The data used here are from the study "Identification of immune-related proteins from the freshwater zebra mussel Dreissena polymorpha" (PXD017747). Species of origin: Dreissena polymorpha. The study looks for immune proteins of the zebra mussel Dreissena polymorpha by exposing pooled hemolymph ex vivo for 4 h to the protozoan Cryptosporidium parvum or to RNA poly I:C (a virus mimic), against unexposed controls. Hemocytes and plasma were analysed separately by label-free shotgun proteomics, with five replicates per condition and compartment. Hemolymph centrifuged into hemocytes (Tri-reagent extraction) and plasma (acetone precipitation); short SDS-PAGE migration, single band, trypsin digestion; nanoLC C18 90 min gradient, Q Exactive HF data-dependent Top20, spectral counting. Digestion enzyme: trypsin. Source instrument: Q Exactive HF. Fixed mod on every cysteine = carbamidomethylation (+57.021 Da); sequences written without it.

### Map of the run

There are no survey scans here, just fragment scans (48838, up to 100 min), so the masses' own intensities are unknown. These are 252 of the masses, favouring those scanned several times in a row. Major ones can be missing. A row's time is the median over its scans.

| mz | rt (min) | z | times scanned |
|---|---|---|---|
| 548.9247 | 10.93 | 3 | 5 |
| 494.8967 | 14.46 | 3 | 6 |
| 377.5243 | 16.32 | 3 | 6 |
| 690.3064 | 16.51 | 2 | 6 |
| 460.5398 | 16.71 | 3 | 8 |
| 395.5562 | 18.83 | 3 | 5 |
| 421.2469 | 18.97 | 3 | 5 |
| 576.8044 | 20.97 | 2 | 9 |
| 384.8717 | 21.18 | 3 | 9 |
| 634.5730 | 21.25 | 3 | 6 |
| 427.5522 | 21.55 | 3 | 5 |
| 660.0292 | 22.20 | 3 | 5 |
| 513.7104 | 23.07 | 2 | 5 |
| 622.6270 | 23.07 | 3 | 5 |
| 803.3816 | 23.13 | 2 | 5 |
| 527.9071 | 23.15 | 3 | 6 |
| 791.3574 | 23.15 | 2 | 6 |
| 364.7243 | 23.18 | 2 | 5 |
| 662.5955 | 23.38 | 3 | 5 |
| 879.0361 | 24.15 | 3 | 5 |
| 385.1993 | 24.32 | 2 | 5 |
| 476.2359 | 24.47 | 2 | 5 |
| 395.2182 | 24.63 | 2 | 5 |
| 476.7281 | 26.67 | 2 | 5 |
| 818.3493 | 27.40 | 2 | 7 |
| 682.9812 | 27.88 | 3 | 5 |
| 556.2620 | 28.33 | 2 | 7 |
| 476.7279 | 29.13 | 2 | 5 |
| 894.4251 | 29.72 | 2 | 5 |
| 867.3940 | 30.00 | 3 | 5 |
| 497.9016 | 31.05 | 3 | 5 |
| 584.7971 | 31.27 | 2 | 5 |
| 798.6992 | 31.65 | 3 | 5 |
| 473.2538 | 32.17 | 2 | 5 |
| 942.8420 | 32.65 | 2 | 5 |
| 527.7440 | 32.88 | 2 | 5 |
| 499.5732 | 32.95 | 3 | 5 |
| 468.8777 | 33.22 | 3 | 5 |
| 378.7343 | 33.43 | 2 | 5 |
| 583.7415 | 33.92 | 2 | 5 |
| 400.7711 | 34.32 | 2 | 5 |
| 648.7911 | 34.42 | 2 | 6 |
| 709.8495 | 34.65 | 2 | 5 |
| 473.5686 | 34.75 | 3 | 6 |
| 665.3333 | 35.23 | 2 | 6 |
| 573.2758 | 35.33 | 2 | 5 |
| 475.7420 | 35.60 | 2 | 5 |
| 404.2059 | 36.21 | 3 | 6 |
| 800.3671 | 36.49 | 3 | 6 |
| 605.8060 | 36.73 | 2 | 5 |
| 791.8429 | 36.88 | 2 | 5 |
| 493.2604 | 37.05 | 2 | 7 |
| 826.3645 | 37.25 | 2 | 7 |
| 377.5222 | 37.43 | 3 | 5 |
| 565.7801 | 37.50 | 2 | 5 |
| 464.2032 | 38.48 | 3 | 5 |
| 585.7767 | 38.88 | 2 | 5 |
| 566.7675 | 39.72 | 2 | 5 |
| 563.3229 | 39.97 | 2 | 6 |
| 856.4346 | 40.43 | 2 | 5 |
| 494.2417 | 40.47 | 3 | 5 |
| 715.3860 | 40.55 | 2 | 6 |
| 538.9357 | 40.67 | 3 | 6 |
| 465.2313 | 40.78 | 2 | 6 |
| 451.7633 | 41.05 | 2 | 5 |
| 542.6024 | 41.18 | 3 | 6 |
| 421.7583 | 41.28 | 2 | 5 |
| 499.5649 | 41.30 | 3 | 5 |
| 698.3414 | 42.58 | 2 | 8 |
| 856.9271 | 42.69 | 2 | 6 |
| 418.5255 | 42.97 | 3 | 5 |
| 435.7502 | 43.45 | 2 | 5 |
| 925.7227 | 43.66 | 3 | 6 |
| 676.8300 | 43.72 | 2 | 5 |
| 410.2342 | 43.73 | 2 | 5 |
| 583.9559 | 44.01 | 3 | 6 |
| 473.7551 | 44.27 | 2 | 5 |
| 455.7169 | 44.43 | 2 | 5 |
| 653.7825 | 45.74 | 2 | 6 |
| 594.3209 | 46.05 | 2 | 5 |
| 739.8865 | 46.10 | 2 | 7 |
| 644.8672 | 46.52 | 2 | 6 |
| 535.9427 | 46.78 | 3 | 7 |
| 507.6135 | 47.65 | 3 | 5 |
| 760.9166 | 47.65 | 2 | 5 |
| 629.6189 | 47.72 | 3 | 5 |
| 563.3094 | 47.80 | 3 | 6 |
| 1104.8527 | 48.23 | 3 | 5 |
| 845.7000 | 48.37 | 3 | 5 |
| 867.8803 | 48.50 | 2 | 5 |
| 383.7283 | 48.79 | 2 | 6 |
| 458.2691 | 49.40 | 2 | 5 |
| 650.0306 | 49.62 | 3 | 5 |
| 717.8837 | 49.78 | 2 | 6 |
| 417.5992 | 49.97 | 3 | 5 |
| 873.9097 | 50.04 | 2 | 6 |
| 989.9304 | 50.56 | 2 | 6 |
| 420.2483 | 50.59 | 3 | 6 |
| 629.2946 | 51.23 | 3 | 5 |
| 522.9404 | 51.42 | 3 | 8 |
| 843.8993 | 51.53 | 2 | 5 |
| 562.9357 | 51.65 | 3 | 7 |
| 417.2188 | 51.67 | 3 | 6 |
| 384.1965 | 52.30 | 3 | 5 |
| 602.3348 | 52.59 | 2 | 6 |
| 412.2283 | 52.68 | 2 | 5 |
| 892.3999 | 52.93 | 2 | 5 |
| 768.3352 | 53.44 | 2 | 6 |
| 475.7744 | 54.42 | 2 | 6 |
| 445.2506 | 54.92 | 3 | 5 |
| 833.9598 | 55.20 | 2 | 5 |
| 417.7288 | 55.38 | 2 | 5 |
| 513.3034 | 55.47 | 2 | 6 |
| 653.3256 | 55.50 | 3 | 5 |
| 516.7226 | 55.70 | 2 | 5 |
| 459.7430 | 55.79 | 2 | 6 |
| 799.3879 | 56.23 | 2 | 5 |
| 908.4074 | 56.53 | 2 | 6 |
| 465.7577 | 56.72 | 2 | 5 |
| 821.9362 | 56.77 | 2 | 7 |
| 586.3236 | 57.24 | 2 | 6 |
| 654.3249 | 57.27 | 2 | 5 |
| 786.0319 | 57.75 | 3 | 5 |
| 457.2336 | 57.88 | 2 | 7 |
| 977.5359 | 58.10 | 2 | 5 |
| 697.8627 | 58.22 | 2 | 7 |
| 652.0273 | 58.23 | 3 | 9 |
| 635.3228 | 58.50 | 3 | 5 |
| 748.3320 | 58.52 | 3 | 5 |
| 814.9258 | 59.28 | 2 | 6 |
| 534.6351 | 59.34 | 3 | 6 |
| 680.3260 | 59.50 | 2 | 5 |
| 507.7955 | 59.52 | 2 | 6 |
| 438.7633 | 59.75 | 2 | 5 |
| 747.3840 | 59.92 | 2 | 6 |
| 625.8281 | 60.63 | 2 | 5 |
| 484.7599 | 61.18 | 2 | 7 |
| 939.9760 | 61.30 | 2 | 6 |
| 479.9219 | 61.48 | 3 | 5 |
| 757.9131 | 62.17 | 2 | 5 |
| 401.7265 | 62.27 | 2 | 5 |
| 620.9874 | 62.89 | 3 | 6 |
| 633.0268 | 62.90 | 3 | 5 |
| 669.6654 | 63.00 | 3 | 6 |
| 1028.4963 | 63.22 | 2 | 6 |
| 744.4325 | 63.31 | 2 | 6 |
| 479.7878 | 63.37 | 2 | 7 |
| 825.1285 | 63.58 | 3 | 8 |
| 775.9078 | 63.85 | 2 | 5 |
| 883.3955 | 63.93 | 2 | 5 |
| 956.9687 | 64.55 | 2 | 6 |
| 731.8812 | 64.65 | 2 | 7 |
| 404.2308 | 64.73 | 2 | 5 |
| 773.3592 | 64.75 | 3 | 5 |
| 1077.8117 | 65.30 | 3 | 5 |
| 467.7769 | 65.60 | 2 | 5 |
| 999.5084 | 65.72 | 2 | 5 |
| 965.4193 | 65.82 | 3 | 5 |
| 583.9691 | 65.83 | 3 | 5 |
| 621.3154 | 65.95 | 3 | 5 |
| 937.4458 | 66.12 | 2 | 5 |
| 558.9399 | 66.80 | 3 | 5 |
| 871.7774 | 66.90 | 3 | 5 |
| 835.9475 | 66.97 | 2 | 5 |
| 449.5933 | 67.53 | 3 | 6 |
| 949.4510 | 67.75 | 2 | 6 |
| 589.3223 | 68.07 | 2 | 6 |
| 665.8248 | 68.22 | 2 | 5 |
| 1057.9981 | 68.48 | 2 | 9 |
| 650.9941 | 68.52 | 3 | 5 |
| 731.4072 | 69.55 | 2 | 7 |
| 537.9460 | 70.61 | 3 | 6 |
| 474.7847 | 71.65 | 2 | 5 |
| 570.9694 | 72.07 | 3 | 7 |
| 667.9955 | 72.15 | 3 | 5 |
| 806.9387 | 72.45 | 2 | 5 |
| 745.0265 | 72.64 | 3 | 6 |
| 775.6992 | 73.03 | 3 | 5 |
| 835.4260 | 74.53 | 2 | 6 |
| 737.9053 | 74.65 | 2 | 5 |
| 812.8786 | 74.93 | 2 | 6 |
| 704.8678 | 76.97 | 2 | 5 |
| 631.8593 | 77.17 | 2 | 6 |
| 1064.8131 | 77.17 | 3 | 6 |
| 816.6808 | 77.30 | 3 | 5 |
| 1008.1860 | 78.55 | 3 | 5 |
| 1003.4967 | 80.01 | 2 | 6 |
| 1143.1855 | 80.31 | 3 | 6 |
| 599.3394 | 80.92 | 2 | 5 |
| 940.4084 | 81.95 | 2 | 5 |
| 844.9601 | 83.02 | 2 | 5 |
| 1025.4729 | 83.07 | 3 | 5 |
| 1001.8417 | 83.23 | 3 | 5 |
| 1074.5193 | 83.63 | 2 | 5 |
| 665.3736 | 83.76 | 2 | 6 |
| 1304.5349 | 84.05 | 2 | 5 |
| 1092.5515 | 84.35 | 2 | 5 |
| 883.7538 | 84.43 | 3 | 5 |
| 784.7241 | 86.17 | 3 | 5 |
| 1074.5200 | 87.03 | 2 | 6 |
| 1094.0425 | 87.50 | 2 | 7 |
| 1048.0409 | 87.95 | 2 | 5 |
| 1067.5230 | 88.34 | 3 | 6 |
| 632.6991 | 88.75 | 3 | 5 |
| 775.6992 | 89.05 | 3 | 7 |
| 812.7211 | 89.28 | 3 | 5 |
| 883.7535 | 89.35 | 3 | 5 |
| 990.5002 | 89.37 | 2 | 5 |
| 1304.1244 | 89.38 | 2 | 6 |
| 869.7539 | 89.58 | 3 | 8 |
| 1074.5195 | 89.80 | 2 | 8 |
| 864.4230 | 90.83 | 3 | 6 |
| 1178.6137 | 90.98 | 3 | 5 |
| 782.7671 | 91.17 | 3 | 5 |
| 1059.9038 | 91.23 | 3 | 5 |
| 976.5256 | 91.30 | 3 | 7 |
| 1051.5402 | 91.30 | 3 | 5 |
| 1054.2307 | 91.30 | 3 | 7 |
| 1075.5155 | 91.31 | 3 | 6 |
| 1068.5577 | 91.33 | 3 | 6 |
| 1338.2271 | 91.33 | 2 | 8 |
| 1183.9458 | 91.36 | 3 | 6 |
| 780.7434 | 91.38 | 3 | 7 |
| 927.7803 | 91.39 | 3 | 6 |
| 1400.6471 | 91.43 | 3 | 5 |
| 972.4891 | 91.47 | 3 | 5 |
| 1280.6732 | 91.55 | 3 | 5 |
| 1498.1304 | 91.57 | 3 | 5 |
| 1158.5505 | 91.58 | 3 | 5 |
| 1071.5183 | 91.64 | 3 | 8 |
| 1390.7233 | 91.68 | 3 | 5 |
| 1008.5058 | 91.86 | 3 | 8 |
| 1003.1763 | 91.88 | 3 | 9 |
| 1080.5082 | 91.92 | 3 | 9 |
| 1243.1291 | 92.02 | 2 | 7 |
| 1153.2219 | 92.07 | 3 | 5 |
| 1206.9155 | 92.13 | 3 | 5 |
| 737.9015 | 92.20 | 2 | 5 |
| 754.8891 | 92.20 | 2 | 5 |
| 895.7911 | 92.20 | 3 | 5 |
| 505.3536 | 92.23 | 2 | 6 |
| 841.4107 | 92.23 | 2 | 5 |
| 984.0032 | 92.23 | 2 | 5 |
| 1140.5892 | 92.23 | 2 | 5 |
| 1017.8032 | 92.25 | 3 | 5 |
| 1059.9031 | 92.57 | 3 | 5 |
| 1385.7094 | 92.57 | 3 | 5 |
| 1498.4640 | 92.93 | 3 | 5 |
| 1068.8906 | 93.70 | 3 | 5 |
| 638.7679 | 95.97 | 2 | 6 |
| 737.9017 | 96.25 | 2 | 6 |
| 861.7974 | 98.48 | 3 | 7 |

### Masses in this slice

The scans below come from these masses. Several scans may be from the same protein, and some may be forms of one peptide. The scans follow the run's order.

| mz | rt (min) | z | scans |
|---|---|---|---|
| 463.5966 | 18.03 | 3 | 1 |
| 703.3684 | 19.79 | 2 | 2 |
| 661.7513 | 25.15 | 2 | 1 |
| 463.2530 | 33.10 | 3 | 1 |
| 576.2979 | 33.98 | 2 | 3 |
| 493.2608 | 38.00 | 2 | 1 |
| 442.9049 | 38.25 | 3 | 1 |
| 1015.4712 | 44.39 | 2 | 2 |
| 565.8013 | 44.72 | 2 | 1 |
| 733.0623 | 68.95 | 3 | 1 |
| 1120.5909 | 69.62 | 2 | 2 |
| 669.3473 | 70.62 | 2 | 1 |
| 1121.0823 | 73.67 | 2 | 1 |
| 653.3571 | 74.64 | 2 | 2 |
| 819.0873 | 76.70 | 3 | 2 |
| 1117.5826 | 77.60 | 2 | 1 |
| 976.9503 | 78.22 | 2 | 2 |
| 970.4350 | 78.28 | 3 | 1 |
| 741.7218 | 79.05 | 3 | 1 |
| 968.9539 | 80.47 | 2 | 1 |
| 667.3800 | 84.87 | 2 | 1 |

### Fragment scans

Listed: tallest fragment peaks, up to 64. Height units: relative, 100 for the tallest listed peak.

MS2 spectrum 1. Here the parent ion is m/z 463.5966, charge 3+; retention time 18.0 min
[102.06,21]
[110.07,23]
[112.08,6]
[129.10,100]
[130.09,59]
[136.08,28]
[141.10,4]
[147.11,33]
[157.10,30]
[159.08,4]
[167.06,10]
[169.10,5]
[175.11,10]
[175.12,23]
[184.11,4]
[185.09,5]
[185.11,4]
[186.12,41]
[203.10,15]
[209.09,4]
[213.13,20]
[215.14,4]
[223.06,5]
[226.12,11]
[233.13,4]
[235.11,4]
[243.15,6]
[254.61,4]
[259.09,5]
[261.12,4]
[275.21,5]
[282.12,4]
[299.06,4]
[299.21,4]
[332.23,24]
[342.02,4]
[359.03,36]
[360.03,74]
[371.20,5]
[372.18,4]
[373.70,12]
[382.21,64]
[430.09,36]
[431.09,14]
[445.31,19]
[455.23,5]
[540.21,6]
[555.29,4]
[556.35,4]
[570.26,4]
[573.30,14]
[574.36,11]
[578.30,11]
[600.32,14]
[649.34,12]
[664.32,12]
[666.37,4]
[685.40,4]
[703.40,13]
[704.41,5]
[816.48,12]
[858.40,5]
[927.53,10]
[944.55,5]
Ranked matches:
#1 TTNKQLEEIGKK (almost certain, 99%)
Source protein: Thyroglobulin type-1 domain-containing protein (DPMN_080232, A0A9D4BTN7)
What each peak is: 129.10 y1-H2O, 130.09 y1-NH3, 147.11 y1, 332.23 y3, 102.06 imm E, 445.31 y4, 203.10 b2, 573.30 b5, 703.40 y6, 816.48 y7, 574.36 y5, 175.11 a2, 944.55 y8, 185.09 b2-H2O, 275.21 y2, 556.35 y5-H2O, 372.18 internal LEE, 299.21 internal IGK, 555.29 b5-H2O

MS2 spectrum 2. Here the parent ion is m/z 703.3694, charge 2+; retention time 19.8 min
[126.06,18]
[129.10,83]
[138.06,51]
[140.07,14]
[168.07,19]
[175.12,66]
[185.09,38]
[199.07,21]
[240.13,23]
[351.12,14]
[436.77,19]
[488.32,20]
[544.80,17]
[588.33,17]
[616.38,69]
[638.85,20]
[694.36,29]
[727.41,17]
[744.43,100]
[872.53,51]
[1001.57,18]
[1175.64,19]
Ranked matches:
#1 ETSSEKQQSIIR (almost certain, 99%)
Source protein: 14-3-3 domain-containing protein (DPMN_086258, A0A9D3YH81)
What each peak is: 744.43 y6, 616.38 y5, 175.12 y1, 872.53 y7, 694.36 prec-H2O++, 488.32 y4, 638.85 y11++, 1175.64 y10, 436.77 y7++, 1001.57 y8, 588.33 y10++, 727.41 y6-NH3, 544.80 y9++

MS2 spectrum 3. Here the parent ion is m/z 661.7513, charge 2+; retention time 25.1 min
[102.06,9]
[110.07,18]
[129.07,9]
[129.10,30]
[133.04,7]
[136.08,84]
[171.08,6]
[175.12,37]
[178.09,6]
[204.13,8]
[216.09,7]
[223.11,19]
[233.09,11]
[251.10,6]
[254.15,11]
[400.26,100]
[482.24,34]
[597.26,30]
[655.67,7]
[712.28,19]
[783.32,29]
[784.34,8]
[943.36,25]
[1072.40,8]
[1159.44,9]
Ranked matches:
#1 YSECADDGSYR (almost certain, 99%)
Source protein: Thyroglobulin type-1 domain-containing protein (DPMN_080232, A0A9D4BTN7)
What each peak is: 136.08 imm Y, 175.12 y1, 482.24 y4, 597.26 y5, 783.32 y7, 943.36 y8, 223.11 a2, 712.28 y6, 233.09 b2-H2O, 1159.44 y10, 102.06 imm E, 1072.40 y9, 133.04 imm C(cam), 251.10 b2

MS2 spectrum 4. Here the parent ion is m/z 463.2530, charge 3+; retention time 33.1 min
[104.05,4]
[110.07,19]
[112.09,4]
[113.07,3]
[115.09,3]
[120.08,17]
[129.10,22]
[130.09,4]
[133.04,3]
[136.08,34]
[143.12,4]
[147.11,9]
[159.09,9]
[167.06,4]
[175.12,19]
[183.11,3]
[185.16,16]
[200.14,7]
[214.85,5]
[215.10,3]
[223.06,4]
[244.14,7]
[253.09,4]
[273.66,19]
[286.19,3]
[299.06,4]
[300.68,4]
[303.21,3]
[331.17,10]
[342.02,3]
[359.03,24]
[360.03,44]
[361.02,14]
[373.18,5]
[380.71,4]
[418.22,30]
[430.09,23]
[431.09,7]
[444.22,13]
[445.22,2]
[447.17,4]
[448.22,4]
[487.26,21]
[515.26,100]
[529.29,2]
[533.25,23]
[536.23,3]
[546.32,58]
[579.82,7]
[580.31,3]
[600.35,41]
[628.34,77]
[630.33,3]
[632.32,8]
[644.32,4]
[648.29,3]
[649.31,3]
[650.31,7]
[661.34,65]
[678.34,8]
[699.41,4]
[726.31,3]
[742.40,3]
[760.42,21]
Ranked matches:
#1 TRDAALVDGWRK (almost certain, 99%)
Source protein: Uncharacterized protein (DPMN_165469, A0A9D4EVD6)
What each peak is: 515.26 b5, 628.34 b6, 661.34 y5, 546.32 y4, 600.35 a6, 129.10 y1-H2O, 487.26 a5, 760.42 y6, 273.66 y4++, 444.22 b4, 331.17 y5++, 159.09 imm W, 147.11 y1, 373.18 b3, 644.32 y5-NH3, 130.09 y1-NH3, 112.09 imm R-NH3, 380.71 y6++, 303.21 y2, 742.40 y6-H2O, 215.10 internal VD, 286.19 y2-NH3, 529.29 y4-NH3

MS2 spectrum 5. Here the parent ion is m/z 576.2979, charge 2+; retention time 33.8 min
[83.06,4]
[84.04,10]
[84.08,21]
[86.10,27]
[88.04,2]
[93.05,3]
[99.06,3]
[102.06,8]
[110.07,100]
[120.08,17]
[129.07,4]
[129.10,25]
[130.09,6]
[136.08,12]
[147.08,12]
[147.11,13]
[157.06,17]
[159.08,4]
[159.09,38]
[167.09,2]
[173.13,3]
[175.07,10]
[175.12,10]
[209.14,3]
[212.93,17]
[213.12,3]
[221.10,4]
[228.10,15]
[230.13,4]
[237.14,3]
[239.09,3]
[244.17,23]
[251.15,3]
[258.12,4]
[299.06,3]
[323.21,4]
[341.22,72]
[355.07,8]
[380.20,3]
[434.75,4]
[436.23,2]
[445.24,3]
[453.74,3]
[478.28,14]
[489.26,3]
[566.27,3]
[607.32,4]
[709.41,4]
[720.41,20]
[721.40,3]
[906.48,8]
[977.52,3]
Ranked matches:
#1 SSAWLEHPPK (almost certain, 99%)
Source protein: Uncharacterized protein (DPMN_165469, A0A9D4EVD6)
What each peak is: 110.07 imm H, 341.22 y3, 159.09 imm W, 86.10 imm L/I, 129.10 y1-H2O, 244.17 y2, 84.08 imm K-NH3, 720.41 y6, 157.06 b2-H2O, 228.10 b3-H2O, 478.28 y4, 147.11 y1, 147.08 a2, 84.04 imm E-H2O, 175.07 b2, 906.48 y7, 102.06 imm E, 130.09 y1-NH3, 607.32 y5, 323.21 y3-H2O, 230.13 internal AW-CO, 159.08 internal SA, 258.12 internal AW, 380.20 internal LEH, 445.24 y7-NH3++, 977.52 y8, 566.27 internal WLEH, 453.74 y7++, 489.26 y8++

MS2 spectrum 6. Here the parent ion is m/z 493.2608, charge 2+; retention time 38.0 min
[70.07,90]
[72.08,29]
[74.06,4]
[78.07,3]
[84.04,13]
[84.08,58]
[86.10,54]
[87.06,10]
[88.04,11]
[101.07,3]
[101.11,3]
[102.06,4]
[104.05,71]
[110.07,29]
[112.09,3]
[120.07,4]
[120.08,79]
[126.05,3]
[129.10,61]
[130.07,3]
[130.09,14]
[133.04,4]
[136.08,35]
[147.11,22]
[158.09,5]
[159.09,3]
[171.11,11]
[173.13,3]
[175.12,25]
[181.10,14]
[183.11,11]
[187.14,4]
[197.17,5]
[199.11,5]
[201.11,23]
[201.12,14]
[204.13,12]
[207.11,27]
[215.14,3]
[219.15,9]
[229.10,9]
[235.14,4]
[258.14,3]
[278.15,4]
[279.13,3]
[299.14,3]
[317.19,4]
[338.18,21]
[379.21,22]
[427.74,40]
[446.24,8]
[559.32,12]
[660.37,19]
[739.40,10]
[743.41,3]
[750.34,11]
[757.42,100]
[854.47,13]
Ranked matches:
#1 MPPTIEAAR (almost certain, 99%)
Source protein: Uncharacterized protein (DPMN_165469, A0A9D4EVD6)
What each peak is: 757.42 y7, 70.07 imm P, 104.05 imm M, 86.10 imm L/I, 427.74 y8++, 175.12 y1, 201.11 a2, 379.21 y7++, 660.37 y6, 181.10 internal PT-H2O, 854.47 y8, 84.04 imm E-H2O, 559.32 y5, 171.11 internal PT-CO, 229.10 b2, 446.24 y4, 199.11 internal PT, 158.09 y1-NH3, 317.19 y3, 187.14 internal TI-CO, 74.06 imm T, 102.06 imm E, 215.14 internal TI, 112.09 imm R-NH3

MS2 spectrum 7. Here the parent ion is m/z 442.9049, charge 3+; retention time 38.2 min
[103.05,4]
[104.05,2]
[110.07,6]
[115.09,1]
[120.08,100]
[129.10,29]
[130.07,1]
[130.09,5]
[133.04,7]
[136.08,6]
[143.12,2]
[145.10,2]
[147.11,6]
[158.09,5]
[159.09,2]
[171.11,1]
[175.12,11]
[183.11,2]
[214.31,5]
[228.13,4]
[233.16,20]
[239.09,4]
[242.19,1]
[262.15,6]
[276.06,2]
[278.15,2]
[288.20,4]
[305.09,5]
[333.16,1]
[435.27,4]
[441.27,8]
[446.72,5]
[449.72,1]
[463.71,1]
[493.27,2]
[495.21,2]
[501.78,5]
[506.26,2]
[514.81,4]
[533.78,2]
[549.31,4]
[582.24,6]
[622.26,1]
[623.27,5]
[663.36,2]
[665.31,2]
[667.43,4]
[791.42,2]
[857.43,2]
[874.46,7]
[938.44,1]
Ranked matches:
#1 FIKM[Oxidation]QNNFLR (almost certain, 99%)
Source protein: Uncharacterized protein (DPMN_121837, A0A9D4GQT9)
What each peak is: 120.08 imm F, 233.16 a2, 175.12 y1, 874.46 y7-CH4SO, 446.72 b7++, 501.78 y8-CH4SO++, 158.09 y1-NH3, 435.27 y3, 288.20 y2, 549.31 y4, 104.05 imm M, 663.36 y5, 791.42 y6, 533.78 y8++, 242.19 internal IK, 938.44 y7

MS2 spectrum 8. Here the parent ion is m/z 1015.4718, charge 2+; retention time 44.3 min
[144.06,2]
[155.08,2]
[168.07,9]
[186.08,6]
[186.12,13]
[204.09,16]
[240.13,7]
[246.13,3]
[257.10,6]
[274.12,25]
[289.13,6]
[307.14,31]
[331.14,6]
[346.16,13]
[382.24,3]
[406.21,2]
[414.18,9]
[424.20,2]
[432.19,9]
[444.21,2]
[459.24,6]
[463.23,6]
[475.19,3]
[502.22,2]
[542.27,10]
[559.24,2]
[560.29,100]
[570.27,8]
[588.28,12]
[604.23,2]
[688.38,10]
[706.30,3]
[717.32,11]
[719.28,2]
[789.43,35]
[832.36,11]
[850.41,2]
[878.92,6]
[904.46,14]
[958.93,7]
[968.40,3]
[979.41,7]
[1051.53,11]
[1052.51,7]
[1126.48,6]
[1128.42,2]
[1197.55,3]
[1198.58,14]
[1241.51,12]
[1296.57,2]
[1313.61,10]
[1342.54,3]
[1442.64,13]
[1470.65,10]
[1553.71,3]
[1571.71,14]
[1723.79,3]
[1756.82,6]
Ranked matches:
#1 LCGKEEDFFDTKPGVCK (more likely than not, 75%)
What each peak is: 560.29 y5, 789.43 y7, 307.14 y2, 274.12 b2, 1571.71 y13, 1198.58 y10, 904.46 y8, 1442.64 y12, 346.16 internal CGK, 186.12 internal GK, 588.28 b5, 1241.51 b10, 832.36 b7, 717.32 b6, 1051.53 y9, 1313.61 y11, 688.38 y6, 1470.65 b12, 414.18 internal PGVC, 570.27 b5-H2O, 958.93 y16++, 979.41 b8, 459.24 b4, 1756.82 y15, 878.92 y15++, 331.14 b3, 463.23 y4, 1126.48 b9, 289.13 y2-H2O, 246.13 a2, 1553.71 y13-H2O, 382.24 internal KPGV, 1723.79 b15, 1342.54 b11, 406.21 y3, 850.41 y14++, 444.21 y8-NH3++, 155.08 internal PG

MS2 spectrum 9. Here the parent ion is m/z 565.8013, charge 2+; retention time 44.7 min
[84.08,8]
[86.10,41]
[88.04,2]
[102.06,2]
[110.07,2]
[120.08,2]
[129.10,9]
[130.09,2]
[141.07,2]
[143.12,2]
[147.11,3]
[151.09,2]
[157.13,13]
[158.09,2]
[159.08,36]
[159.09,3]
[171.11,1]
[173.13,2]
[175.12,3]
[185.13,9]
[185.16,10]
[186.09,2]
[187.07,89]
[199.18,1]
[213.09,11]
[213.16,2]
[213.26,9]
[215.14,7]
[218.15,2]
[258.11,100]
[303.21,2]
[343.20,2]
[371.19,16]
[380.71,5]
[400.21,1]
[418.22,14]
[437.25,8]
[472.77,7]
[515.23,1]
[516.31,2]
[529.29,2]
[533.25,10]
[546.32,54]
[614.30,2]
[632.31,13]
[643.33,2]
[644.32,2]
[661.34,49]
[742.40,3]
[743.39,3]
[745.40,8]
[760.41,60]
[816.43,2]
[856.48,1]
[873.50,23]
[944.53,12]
Relative to scan 4, the neutral mass is about 257.15 Da lighter. Recurring here: scan 4's y1, y2, y4, y5, y6 and y6++. Shifted by that mass: that scan's b4 to 187.07 (b2 here), b5 to 258.11 (b3 here), b6 to 371.19 (b4 here).
Ranked matches:
#1 DAALVDGWRK (almost certain, 99%)
Source protein: Uncharacterized protein (DPMN_165469, A0A9D4EVD6)
What each peak is: 258.11 b3, 187.07 b2, 760.41 y6, 546.32 y4, 661.34 y5, 86.10 imm L/I, 159.08 a2, 873.50 y7, 371.19 b4, 157.13 internal AL-CO, 944.53 y8, 185.16 internal LV-CO, 129.10 y1-H2O, 185.13 internal AL, 437.25 y7++, 84.08 imm K-NH3, 472.77 y8++, 380.71 y6++, 742.40 y6-H2O, 159.09 imm W, 743.39 y6-NH3, 147.11 y1, 529.29 y4-NH3, 644.32 y5-NH3, 130.09 y1-NH3, 343.20 a4, 643.33 y5-H2O, 303.21 y2, 213.16 internal LV, 88.04 a1

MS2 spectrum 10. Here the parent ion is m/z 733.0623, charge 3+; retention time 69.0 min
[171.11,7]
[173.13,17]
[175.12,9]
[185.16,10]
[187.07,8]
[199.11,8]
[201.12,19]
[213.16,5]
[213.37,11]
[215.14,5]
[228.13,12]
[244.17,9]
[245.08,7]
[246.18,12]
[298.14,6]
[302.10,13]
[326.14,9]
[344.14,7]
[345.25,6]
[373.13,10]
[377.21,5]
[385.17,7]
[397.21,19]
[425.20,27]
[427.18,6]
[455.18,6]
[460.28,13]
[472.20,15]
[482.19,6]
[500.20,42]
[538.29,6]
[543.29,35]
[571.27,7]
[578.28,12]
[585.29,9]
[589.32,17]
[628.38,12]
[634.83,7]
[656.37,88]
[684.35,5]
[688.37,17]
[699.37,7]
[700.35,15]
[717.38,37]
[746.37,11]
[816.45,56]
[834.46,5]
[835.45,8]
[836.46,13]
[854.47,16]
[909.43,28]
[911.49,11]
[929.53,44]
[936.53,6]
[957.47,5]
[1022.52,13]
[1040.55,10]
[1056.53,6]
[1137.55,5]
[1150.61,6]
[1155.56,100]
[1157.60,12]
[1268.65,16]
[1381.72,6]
Ranked matches:
#1 SLRGEIPTGEDILVQEDVVK (almost certain, 99%)
Source protein: Glycogen [starch] synthase (DPMN_010027, A0A9D4N0R5)
What each peak is: 1155.56 b11, 656.37 b6, 816.45 y7, 929.53 y8, 500.20 internal PTGED, 717.38 y6, 543.29 b5, 397.21 internal GEIP, 201.12 b2, 589.32 y5, 173.13 y3++, 854.47 b8, 1268.65 b12, 472.20 internal VQED, 700.35 y6-NH3, 302.10 internal GED, 1022.52 b10-H2O, 836.46 b8-H2O, 460.28 y4, 628.38 a6, 578.28 b11++, 228.13 internal VQ, 246.18 y2, 911.49 b9, 373.13 internal QED, 185.16 internal LV-CO, 1040.55 b10, 326.14 internal EDV-H2O, 199.11 internal PT, 187.07 internal GE, 171.11 internal PT-CO, 344.14 internal EDV, 699.37 y6-H2O, 245.08 internal ED, 634.83 b12++, 385.17 internal PTGE, 345.25 y3, 1381.72 b13, 377.21 b7++, 213.16 internal LV, 1137.55 b11-H2O

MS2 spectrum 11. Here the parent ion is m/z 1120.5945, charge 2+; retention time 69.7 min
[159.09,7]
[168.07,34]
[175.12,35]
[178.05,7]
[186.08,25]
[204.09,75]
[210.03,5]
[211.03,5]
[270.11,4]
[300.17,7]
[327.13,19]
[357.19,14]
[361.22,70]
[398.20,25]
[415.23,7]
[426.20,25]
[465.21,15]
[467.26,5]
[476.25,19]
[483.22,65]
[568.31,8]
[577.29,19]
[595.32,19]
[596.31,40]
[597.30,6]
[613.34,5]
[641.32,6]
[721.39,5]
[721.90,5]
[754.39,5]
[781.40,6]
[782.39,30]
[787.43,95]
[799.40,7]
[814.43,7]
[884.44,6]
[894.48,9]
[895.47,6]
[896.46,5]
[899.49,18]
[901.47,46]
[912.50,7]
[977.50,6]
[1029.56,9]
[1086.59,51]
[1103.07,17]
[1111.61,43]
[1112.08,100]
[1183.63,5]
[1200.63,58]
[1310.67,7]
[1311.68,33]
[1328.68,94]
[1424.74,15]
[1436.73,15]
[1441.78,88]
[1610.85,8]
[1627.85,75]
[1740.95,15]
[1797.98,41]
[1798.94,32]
Ranked matches:
#1 QGTGVGLWIQNGKNPLTDSVR (almost certain, 99%)
Source protein: Uncharacterized protein (DPMN_165469, A0A9D4EVD6)
What each peak is: 1112.08 prec-NH3++, 787.43 y7, 1328.68 y12, 1441.78 y13, 1627.85 y14, 361.22 y3, 483.22 b6-NH3, 1200.63 y11, 1086.59 y10, 901.47 y8, 1797.98 y16, 596.31 b7-NH3, 175.12 y1, 1311.68 y12-NH3, 426.20 b5-NH3, 476.25 y4, 327.13 b4-NH3, 577.29 y5, 595.32 b7-H2O, 899.49 y16++, 1436.73 b14-NH3, 1740.95 y15, 1424.74 y13-NH3, 357.19 internal GLW, 894.48 b9-H2O, 1029.56 y9, 1610.85 y14-NH3, 159.09 imm W, 300.17 internal LW, 814.43 y14++, 799.40 b8, 1310.67 y12-H2O, 912.50 b9, 781.40 b8-H2O, 884.44 y8-NH3, 895.47 b9-NH3, 721.90 y13++ M+1, 721.39 y13++, 613.34 b7, 270.11 b3-NH3

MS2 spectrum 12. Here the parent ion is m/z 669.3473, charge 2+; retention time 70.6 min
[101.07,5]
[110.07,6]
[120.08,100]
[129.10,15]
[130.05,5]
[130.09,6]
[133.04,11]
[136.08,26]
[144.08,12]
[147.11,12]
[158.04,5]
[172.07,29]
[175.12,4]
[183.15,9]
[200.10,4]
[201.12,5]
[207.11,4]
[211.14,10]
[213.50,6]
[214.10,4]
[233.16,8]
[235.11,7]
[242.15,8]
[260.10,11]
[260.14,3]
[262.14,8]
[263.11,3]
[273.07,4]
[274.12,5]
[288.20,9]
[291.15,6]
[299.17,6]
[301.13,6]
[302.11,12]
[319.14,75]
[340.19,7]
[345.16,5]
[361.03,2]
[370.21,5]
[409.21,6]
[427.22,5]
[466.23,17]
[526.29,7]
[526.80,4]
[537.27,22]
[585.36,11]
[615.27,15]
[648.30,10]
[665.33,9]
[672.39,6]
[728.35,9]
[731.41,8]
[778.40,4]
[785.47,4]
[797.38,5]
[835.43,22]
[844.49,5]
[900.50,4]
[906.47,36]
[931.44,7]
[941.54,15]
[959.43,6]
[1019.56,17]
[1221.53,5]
Ranked matches:
#1 NGFIAGIQAGFDK (almost certain, 99%)
Source protein: Uncharacterized protein (DPMN_165469, A0A9D4EVD6)
What each peak is: 120.08 imm F, 319.14 b3, 906.47 y9, 172.07 b2, 835.43 y8, 537.27 y5, 1019.56 y10, 466.23 y4, 129.10 y1-H2O, 147.11 y1, 144.08 a2, 302.11 b3-NH3, 648.30 y6-NH3, 665.33 y6, 262.14 y2, 242.15 internal IQ, 235.11 internal FD-CO, 130.09 y1-NH3, 409.21 y3, 301.13 b3-H2O, 299.17 internal GIQ, 291.15 a3, 370.21 internal AGIQ, 101.07 imm Q, 778.40 y7, 200.10 internal QA, 263.11 internal FD

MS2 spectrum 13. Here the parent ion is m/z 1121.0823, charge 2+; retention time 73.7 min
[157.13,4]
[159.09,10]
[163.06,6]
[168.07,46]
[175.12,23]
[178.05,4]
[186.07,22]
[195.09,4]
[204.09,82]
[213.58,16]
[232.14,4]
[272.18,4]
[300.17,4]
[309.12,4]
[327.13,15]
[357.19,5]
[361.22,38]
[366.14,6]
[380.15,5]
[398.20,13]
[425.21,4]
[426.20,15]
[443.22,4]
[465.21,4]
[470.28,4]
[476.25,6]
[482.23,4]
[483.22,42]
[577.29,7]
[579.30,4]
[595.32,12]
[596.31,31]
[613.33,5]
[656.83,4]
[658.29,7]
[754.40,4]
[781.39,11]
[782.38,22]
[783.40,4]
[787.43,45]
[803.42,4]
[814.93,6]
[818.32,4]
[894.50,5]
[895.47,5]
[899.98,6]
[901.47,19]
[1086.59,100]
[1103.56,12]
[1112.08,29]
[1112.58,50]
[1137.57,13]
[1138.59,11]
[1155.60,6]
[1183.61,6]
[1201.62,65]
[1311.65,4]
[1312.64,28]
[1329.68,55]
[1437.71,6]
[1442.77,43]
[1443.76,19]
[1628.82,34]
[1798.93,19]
Against scan 11, this peptide measures about 0.98 Da heavier. Recurring here: that scan's b7, y1, y3, y4, y5, y7, y8 and y10. Moved by the same mass, divided by the ion's charge: that scan's y11 to 1201.62, y12 to 1329.68, y13 to 1442.77, y14 to 1628.82, y14++ to 814.93.
Ranked matches:
#1 QGTGVGLWIQN[Deamidated]GKNPLTDSVR (almost certain, 99%)
Source protein: Uncharacterized protein (DPMN_165469, A0A9D4EVD6)
What each peak is: 1086.59 y10, 1201.62 y11, 1329.68 y12, 1112.58 prec-NH3++, 787.43 y7, 1442.77 y13, 483.22 b6-NH3, 361.22 y3, 1628.82 y14, 596.31 b7-NH3, 1112.08 prec-H2O++, 1312.64 y12-NH3, 175.12 y1, 782.38 b8-NH3, 1798.93 y16, 901.47 y8, 426.20 b5-NH3, 327.13 b4-NH3, 1137.57 b11-H2O, 595.32 b7-H2O, 781.39 b8-H2O, 159.09 imm W, 577.29 y5, 814.93 y14++, 1437.71 b14-NH3, 476.25 y4, 1183.61 y11-H2O, 899.98 y16++, 613.33 b7, 895.47 b9-NH3, 894.50 b9-H2O, 357.19 internal GLW, 482.23 b6-H2O, 470.28 internal GLWI, 1311.65 y12-H2O, 272.18 internal LW-CO, 300.17 internal LW, 443.22 b5, 656.83 y12-NH3++, 425.21 b5-H2O

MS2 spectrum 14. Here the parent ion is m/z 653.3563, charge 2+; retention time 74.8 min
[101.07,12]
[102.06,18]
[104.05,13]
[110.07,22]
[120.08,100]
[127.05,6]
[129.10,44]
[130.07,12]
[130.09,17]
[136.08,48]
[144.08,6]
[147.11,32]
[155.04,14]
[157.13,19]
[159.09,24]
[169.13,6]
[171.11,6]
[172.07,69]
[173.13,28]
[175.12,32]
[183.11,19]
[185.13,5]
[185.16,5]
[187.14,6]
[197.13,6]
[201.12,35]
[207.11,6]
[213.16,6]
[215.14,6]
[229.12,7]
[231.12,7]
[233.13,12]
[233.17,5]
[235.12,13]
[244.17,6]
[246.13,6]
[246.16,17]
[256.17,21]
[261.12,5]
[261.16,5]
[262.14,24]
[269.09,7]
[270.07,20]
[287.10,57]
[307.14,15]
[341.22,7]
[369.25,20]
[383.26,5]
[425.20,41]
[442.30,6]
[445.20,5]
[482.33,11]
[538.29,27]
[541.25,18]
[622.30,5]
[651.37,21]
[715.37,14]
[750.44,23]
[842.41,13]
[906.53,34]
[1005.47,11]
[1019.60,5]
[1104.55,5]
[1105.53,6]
Ranked matches:
#1 NGDLGVVLLYDK (almost certain, 99%)
Source protein: Uncharacterized protein (DPMN_165469, A0A9D4EVD6)
What each peak is: 172.07 b2, 287.10 b3, 136.08 imm Y, 129.10 y1-H2O, 425.20 y3, 906.53 y8, 147.11 y1, 538.29 y4, 262.14 y2, 750.44 y6, 651.37 y5, 256.17 internal GVV, 270.07 b3-NH3, 369.25 internal LGVV, 130.09 y1-NH3, 155.04 b2-NH3, 269.09 b3-H2O, 144.08 a2, 1019.60 y9

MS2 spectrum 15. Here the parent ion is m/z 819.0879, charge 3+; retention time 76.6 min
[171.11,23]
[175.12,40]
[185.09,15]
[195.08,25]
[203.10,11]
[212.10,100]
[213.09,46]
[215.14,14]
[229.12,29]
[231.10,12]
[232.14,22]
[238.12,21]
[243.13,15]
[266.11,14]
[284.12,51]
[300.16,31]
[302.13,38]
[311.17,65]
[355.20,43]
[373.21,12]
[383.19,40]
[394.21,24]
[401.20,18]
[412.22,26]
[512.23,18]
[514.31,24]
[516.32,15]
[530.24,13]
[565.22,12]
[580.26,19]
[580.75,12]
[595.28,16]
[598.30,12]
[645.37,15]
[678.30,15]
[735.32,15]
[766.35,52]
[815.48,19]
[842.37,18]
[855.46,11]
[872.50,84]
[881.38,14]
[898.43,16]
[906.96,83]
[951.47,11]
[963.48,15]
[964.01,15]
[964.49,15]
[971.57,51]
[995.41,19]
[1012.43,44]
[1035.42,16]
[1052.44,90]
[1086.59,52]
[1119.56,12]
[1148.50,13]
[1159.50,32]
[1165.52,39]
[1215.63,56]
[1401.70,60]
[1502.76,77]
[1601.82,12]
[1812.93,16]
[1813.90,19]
Ranked matches:
#1 ETAVEIPNVTWEDVGGLENVKR (almost certain, 99%)
Source protein: AAA ATPase AAA+ lid domain-containing protein (DPMN_084469, A0A9D4BIK2)
What each peak is: 212.10 internal PN, 872.50 y8, 906.96 y16++, 1502.76 y13, 311.17 internal PNV, 1401.70 y12, 1215.63 y11, 1086.59 y10, 284.12 b3-H2O, 971.57 y9, 213.09 b2-H2O, 383.19 b4-H2O, 175.12 y1, 302.13 b3, 300.16 internal AVE, 229.12 internal VE, 412.22 internal PNVT, 171.11 internal AV, 815.48 y7, 512.23 b5-H2O, 401.20 b4, 1812.93 y16, 243.13 internal EI, 516.32 y4, 645.37 y5, 215.14 internal EI-CO, 530.24 b5, 1601.82 y14, 598.30 internal PNVTW, 231.10 b2, 373.21 a4, 203.10 a2, 855.46 y8-NH3

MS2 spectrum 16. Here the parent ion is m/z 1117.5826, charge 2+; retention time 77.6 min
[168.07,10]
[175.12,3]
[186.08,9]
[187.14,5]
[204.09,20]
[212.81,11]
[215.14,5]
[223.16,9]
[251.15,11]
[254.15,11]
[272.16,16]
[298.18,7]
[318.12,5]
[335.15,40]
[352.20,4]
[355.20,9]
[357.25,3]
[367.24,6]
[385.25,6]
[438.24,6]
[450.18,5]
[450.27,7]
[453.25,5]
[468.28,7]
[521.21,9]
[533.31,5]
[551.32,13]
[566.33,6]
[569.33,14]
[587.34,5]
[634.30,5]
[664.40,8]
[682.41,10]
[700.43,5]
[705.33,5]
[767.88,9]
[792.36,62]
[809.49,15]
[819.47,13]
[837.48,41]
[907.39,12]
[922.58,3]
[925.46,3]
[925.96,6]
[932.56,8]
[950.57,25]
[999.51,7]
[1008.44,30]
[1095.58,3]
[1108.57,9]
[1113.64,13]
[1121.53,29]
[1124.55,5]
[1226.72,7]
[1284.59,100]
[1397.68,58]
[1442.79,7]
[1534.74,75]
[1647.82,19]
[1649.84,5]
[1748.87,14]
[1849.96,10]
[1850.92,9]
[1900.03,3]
Ranked matches:
#1 LGTLTTLHIYLTDSALADRC (almost certain, 99%)
Source protein: Uncharacterized protein (DPMN_165469, A0A9D4EVD6)
What each peak is: 1284.59 y11, 1534.74 y13, 792.36 y7, 1397.68 y12, 837.48 b8, 335.15 y2, 1008.44 y9, 1121.53 y10, 950.57 b9, 1647.82 y14, 272.16 b3, 809.49 a8, 569.33 b6-H2O, 1748.87 y15, 1113.64 b10, 819.47 b8-H2O, 907.39 y8, 254.15 b3-H2O, 251.15 internal LH, 682.41 b7-H2O, 1108.57 prec-H2O++, 767.88 y13++, 223.16 internal LH-CO, 521.21 y4, 932.56 b9-H2O, 468.28 b5-H2O, 1442.79 b13, 1226.72 b11, 925.96 y16++ M+1, 367.24 b4-H2O, 385.25 b4, 587.34 b6, 705.33 y6, 318.12 y2-NH3, 700.43 b7, 450.18 y3, 187.14 internal TL-CO, 634.30 y5, 215.14 internal TL, 453.25 internal TTLH, 352.20 internal TLH, 925.46 y16++, 1900.03 b18, 357.25 a4, 922.58 a9

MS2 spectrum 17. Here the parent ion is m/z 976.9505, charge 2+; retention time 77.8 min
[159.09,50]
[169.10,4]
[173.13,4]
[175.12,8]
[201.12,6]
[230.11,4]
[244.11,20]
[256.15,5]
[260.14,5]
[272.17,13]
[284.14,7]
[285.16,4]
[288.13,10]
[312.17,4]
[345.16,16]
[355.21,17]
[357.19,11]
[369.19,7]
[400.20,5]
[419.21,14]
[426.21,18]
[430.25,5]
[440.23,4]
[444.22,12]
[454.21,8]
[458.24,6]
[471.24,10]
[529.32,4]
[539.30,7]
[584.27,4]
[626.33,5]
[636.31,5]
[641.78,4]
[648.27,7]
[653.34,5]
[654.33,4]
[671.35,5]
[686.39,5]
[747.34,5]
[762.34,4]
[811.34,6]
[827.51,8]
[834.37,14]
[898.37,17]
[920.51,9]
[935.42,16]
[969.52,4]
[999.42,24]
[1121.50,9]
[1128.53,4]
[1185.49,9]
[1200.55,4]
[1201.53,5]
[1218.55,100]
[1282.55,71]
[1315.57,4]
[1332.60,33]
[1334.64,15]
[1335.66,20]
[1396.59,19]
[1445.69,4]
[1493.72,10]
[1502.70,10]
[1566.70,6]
Ranked matches:
#1 VTWGLNPWTSYNDM[Oxidation]PR (almost certain, 99%)
Source protein: Uncharacterized protein (DPMN_165469, A0A9D4EVD6)
What each peak is: 1218.55 y10-CH4SO, 1282.55 y10, 159.09 imm W, 1332.60 y11-CH4SO, 999.42 y8, 244.11 internal WG, 1396.59 y11, 426.21 b4-H2O, 355.21 y3-CH4SO, 898.37 y7, 935.42 y8-CH4SO, 345.16 internal TWG, 419.21 y3, 834.37 y7-CH4SO, 272.17 y2, 444.22 b4, 357.19 internal WGL, 1502.70 y13-CH4SO, 471.24 internal WGLN, 288.13 internal TW, 1185.49 y9, 1121.50 y9-CH4SO, 175.12 y1, 648.27 y5, 369.19 b3-H2O, 539.30 b5-H2O, 284.14 internal PW, 811.34 y6, 201.12 b2, 458.24 internal TWGL, 1566.70 y13, 256.15 internal PW-CO, 260.14 internal TW-CO, 747.34 y6-CH4SO, 671.35 b6, 653.34 b6-H2O, 1445.69 y12-CH4SO, 641.78 y10++, 285.16 internal GLN, 173.13 a2

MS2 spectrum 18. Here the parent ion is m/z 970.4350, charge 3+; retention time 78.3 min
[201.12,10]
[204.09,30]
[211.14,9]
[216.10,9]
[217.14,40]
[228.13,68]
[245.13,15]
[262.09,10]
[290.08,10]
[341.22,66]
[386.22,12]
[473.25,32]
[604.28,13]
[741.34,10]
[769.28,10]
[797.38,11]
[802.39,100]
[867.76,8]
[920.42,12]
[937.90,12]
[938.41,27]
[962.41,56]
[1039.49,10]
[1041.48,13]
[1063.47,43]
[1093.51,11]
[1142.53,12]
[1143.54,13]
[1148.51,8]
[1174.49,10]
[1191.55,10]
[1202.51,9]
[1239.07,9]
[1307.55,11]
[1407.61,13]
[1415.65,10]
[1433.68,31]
Ranked matches:
#1 INLLYGTICEYCTDQTCPTMSGGPR with an M+2 precursor (highly likely, 90%)
Source protein: MOB kinase activator 3B (DPMN_001549, A0A9D4MJI6)
What each peak is: 802.39 y8, 228.13 b2, 341.22 b3, 962.41 y9, 1063.47 y10, 473.25 y5, 1407.61 y13, 604.28 y6, 386.22 y4, 262.09 internal CT, 290.08 internal CE, 1174.49 y11-NH3

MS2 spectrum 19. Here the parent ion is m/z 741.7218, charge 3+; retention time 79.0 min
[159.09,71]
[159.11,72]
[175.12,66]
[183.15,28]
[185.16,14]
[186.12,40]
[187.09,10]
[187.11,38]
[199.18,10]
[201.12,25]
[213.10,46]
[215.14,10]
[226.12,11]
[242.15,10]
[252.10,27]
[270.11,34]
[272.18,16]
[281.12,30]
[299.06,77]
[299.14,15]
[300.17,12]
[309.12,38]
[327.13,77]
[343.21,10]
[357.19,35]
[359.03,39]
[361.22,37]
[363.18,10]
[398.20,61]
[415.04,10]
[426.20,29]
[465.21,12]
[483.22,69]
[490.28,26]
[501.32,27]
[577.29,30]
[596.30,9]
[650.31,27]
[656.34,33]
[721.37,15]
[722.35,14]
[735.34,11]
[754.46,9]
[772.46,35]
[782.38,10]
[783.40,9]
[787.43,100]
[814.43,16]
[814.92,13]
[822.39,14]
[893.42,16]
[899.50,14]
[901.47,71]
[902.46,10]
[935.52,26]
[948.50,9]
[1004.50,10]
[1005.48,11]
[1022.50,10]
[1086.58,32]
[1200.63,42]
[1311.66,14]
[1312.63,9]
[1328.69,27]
Relative to scan 11, the neutral mass is about 17.03 Da lighter. The peaks in common include scan 11's y3, y5, y7, y8, y10, y11, y12 and y14++. Moved by the same mass: scan 11's b7 to 596.30, b8 to 782.38.
Ranked matches:
#1 [Gln->pyro-Glu]-QGTGVGLWIQNGKNPLTDSVR (almost certain, 99%)
Source protein: Uncharacterized protein (DPMN_165469, A0A9D4EVD6)
What each peak is: 787.43 y7, 327.13 b4, 159.11 internal SV-CO, 159.09 imm W, 901.47 y8, 483.22 b6, 175.12 y1, 398.20 a5, 1200.63 y11, 186.12 internal GK, 187.11 internal SV, 309.12 b4-H2O, 361.22 y3, 357.19 internal GLW, 270.11 b3, 656.34 y12-NH3++, 1086.58 y10, 577.29 y5, 426.20 b5, 252.10 b3-H2O, 1328.69 y12, 814.43 y14++, 272.18 internal LW-CO, 299.14 a4, 1311.66 y12-NH3, 300.17 internal LW, 465.21 b6-H2O, 782.38 b8, 343.21 y3-H2O, 242.15 internal IQ, 215.14 internal LT, 596.30 b7

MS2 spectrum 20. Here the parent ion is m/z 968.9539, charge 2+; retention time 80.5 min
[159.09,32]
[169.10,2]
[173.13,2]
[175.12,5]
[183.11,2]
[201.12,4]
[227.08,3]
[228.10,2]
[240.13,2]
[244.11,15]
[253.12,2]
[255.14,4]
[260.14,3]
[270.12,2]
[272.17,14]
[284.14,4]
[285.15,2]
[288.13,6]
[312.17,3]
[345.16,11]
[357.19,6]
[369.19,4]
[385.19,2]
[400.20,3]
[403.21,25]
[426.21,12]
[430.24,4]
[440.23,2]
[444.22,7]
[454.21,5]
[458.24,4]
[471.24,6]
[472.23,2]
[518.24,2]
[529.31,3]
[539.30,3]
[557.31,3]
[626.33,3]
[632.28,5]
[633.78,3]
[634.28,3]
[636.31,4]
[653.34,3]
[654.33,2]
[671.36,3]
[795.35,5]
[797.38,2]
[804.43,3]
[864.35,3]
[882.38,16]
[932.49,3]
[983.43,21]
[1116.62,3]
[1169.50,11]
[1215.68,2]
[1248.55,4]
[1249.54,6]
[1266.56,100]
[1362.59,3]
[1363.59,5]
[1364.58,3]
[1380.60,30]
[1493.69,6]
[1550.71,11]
Against scan 17, the neutral mass is about 15.99 Da lighter. Recurring here: scan 17's b2, b4, b6, y1 and y2. Moved by the same mass: that scan's y3 to 403.21, y5 to 632.28, y6 to 795.35, y7 to 882.38, y8 to 983.43.
Ranked matches:
#1 VTWGLNPWTSYNDMPR (almost certain, 99%)
Source protein: Uncharacterized protein (DPMN_165469, A0A9D4EVD6)
What each peak is: 1266.56 y10, 159.09 imm W, 1380.60 y11, 403.21 y3, 983.43 y8, 882.38 y7, 244.11 internal WG, 272.17 y2, 426.21 b4-H2O, 1169.50 y9, 1550.71 y13, 345.16 internal TWG, 444.22 b4, 1249.54 y10-NH3, 288.13 internal TW, 471.24 internal WGLN, 357.19 internal WGL, 1493.69 y12, 795.35 y6, 632.28 y5, 175.12 y1, 1363.59 y11-H2O M+1, 1248.55 y10-H2O, 255.14 y2-NH3, 284.14 internal PW, 458.24 internal TWGL, 369.19 b3-H2O, 201.12 b2, 539.30 b5-H2O, 529.31 a5, 634.28 y10++ M+1, 260.14 internal TW-CO, 653.34 b6-H2O, 671.36 b6, 1362.59 y11-H2O, 633.78 y10++, 557.31 b5, 654.33 b6-NH3, 518.24 y4, 270.12 internal TW-H2O, 183.11 b2-H2O, 385.19 internal PWT, 285.15 internal GLN, 173.13 a2

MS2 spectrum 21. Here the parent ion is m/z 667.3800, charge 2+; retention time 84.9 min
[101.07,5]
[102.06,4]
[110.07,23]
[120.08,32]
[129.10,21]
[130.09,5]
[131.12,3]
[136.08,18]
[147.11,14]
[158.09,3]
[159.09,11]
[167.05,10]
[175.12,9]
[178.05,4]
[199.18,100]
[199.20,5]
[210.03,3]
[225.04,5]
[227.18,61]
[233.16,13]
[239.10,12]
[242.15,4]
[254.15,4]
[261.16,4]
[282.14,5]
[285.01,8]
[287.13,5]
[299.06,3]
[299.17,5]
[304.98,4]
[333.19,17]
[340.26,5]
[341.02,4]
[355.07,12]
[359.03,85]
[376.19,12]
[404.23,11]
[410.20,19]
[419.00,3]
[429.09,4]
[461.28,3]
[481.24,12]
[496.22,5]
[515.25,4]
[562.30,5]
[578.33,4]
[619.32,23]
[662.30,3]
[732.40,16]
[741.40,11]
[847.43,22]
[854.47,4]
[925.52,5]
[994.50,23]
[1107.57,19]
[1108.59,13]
Ranked matches:
#1 LILFDIGSAAWK (almost certain, 99%)
Source protein: Glycogen [starch] synthase (DPMN_010027, A0A9D4N0R5)
What each peak is: 199.18 a2, 227.18 b2, 120.08 imm F, 994.50 y9, 619.32 y6, 847.43 y8, 129.10 y1-H2O, 333.19 y2, 732.40 y7, 147.11 y1, 233.16 internal LF-CO, 376.19 internal LFD, 159.09 imm W, 404.23 y3, 562.30 y5, 287.13 internal GSAA, 130.09 y1-NH3, 340.26 b3, 261.16 internal LF

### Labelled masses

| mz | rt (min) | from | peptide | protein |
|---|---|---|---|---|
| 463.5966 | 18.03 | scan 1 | TTNKQLEEIGKK | Thyroglobulin type-1 domain-containing protein (A0A9D4BTN7) |
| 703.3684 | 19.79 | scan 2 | ETSSEKQQSIIR | 14-3-3 domain-containing protein (A0A9D3YH81) |
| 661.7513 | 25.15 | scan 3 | YSECADDGSYR | Thyroglobulin type-1 domain-containing protein (A0A9D4BTN7) |
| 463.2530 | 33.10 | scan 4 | TRDAALVDGWRK | Uncharacterized protein (A0A9D4EVD6) |
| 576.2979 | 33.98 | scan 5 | SSAWLEHPPK | Uncharacterized protein (A0A9D4EVD6) |
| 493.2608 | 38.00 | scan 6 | MPPTIEAAR | Uncharacterized protein (A0A9D4EVD6) |
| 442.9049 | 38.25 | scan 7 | FIKM[Oxidation]QNNFLR | Uncharacterized protein (A0A9D4GQT9) |
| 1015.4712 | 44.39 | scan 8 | LCGKEEDFFDTKPGVCK (uncertain) | - |
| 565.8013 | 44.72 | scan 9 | DAALVDGWRK | Uncharacterized protein (A0A9D4EVD6) |
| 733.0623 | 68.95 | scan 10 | SLRGEIPTGEDILVQEDVVK | Glycogen [starch] synthase (A0A9D4N0R5) |
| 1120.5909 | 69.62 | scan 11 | QGTGVGLWIQNGKNPLTDSVR | Uncharacterized protein (A0A9D4EVD6) |
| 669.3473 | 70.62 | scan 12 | NGFIAGIQAGFDK | Uncharacterized protein (A0A9D4EVD6) |
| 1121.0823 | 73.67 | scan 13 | QGTGVGLWIQN[Deamidated]GKNPLTDSVR | Uncharacterized protein (A0A9D4EVD6) |
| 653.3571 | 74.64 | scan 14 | NGDLGVVLLYDK | Uncharacterized protein (A0A9D4EVD6) |
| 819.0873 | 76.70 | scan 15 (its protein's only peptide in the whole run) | ETAVEIPNVTWEDVGGLENVKR | AAA ATPase AAA+ lid domain-containing protein (A0A9D4BIK2) (rests on one peptide) |
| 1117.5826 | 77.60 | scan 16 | LGTLTTLHIYLTDSALADRC | Uncharacterized protein (A0A9D4EVD6) |
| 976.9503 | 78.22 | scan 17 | VTWGLNPWTSYNDM[Oxidation]PR | Uncharacterized protein (A0A9D4EVD6) |
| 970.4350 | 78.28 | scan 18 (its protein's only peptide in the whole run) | INLLYGTICEYCTDQTCPTMSGGPR with an M+2 precursor | MOB kinase activator 3B (A0A9D4MJI6) (rests on one peptide) |
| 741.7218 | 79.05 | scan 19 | [Gln->pyro-Glu]-QGTGVGLWIQNGKNPLTDSVR | Uncharacterized protein (A0A9D4EVD6) |
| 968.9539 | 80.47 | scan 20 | VTWGLNPWTSYNDMPR | Uncharacterized protein (A0A9D4EVD6) |
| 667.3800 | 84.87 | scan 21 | LILFDIGSAAWK | Glycogen [starch] synthase (A0A9D4N0R5) |

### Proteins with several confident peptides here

- Scans 1 and 3: 2 peptides of Thyroglobulin type-1 domain-containing protein (DPMN_080232, A0A9D4BTN7). These scans cover residues 38-49 and 137-147 of its 161 residues.
- Scans 4, 5, 6, 9, 11, 12, 13, 14, 16, 17, 19 and 20: 9 peptides of Uncharacterized protein (DPMN_165469, A0A9D4EVD6). These scans cover residues 35-62, 82-106, 162-191, 246-255 and 272-291 of its 291 residues.
- Scans 10 and 21: 2 peptides of Glycogen [starch] synthase (DPMN_010027, A0A9D4N0R5). These scans cover residues 74-85 and 368-387 of its 636 residues.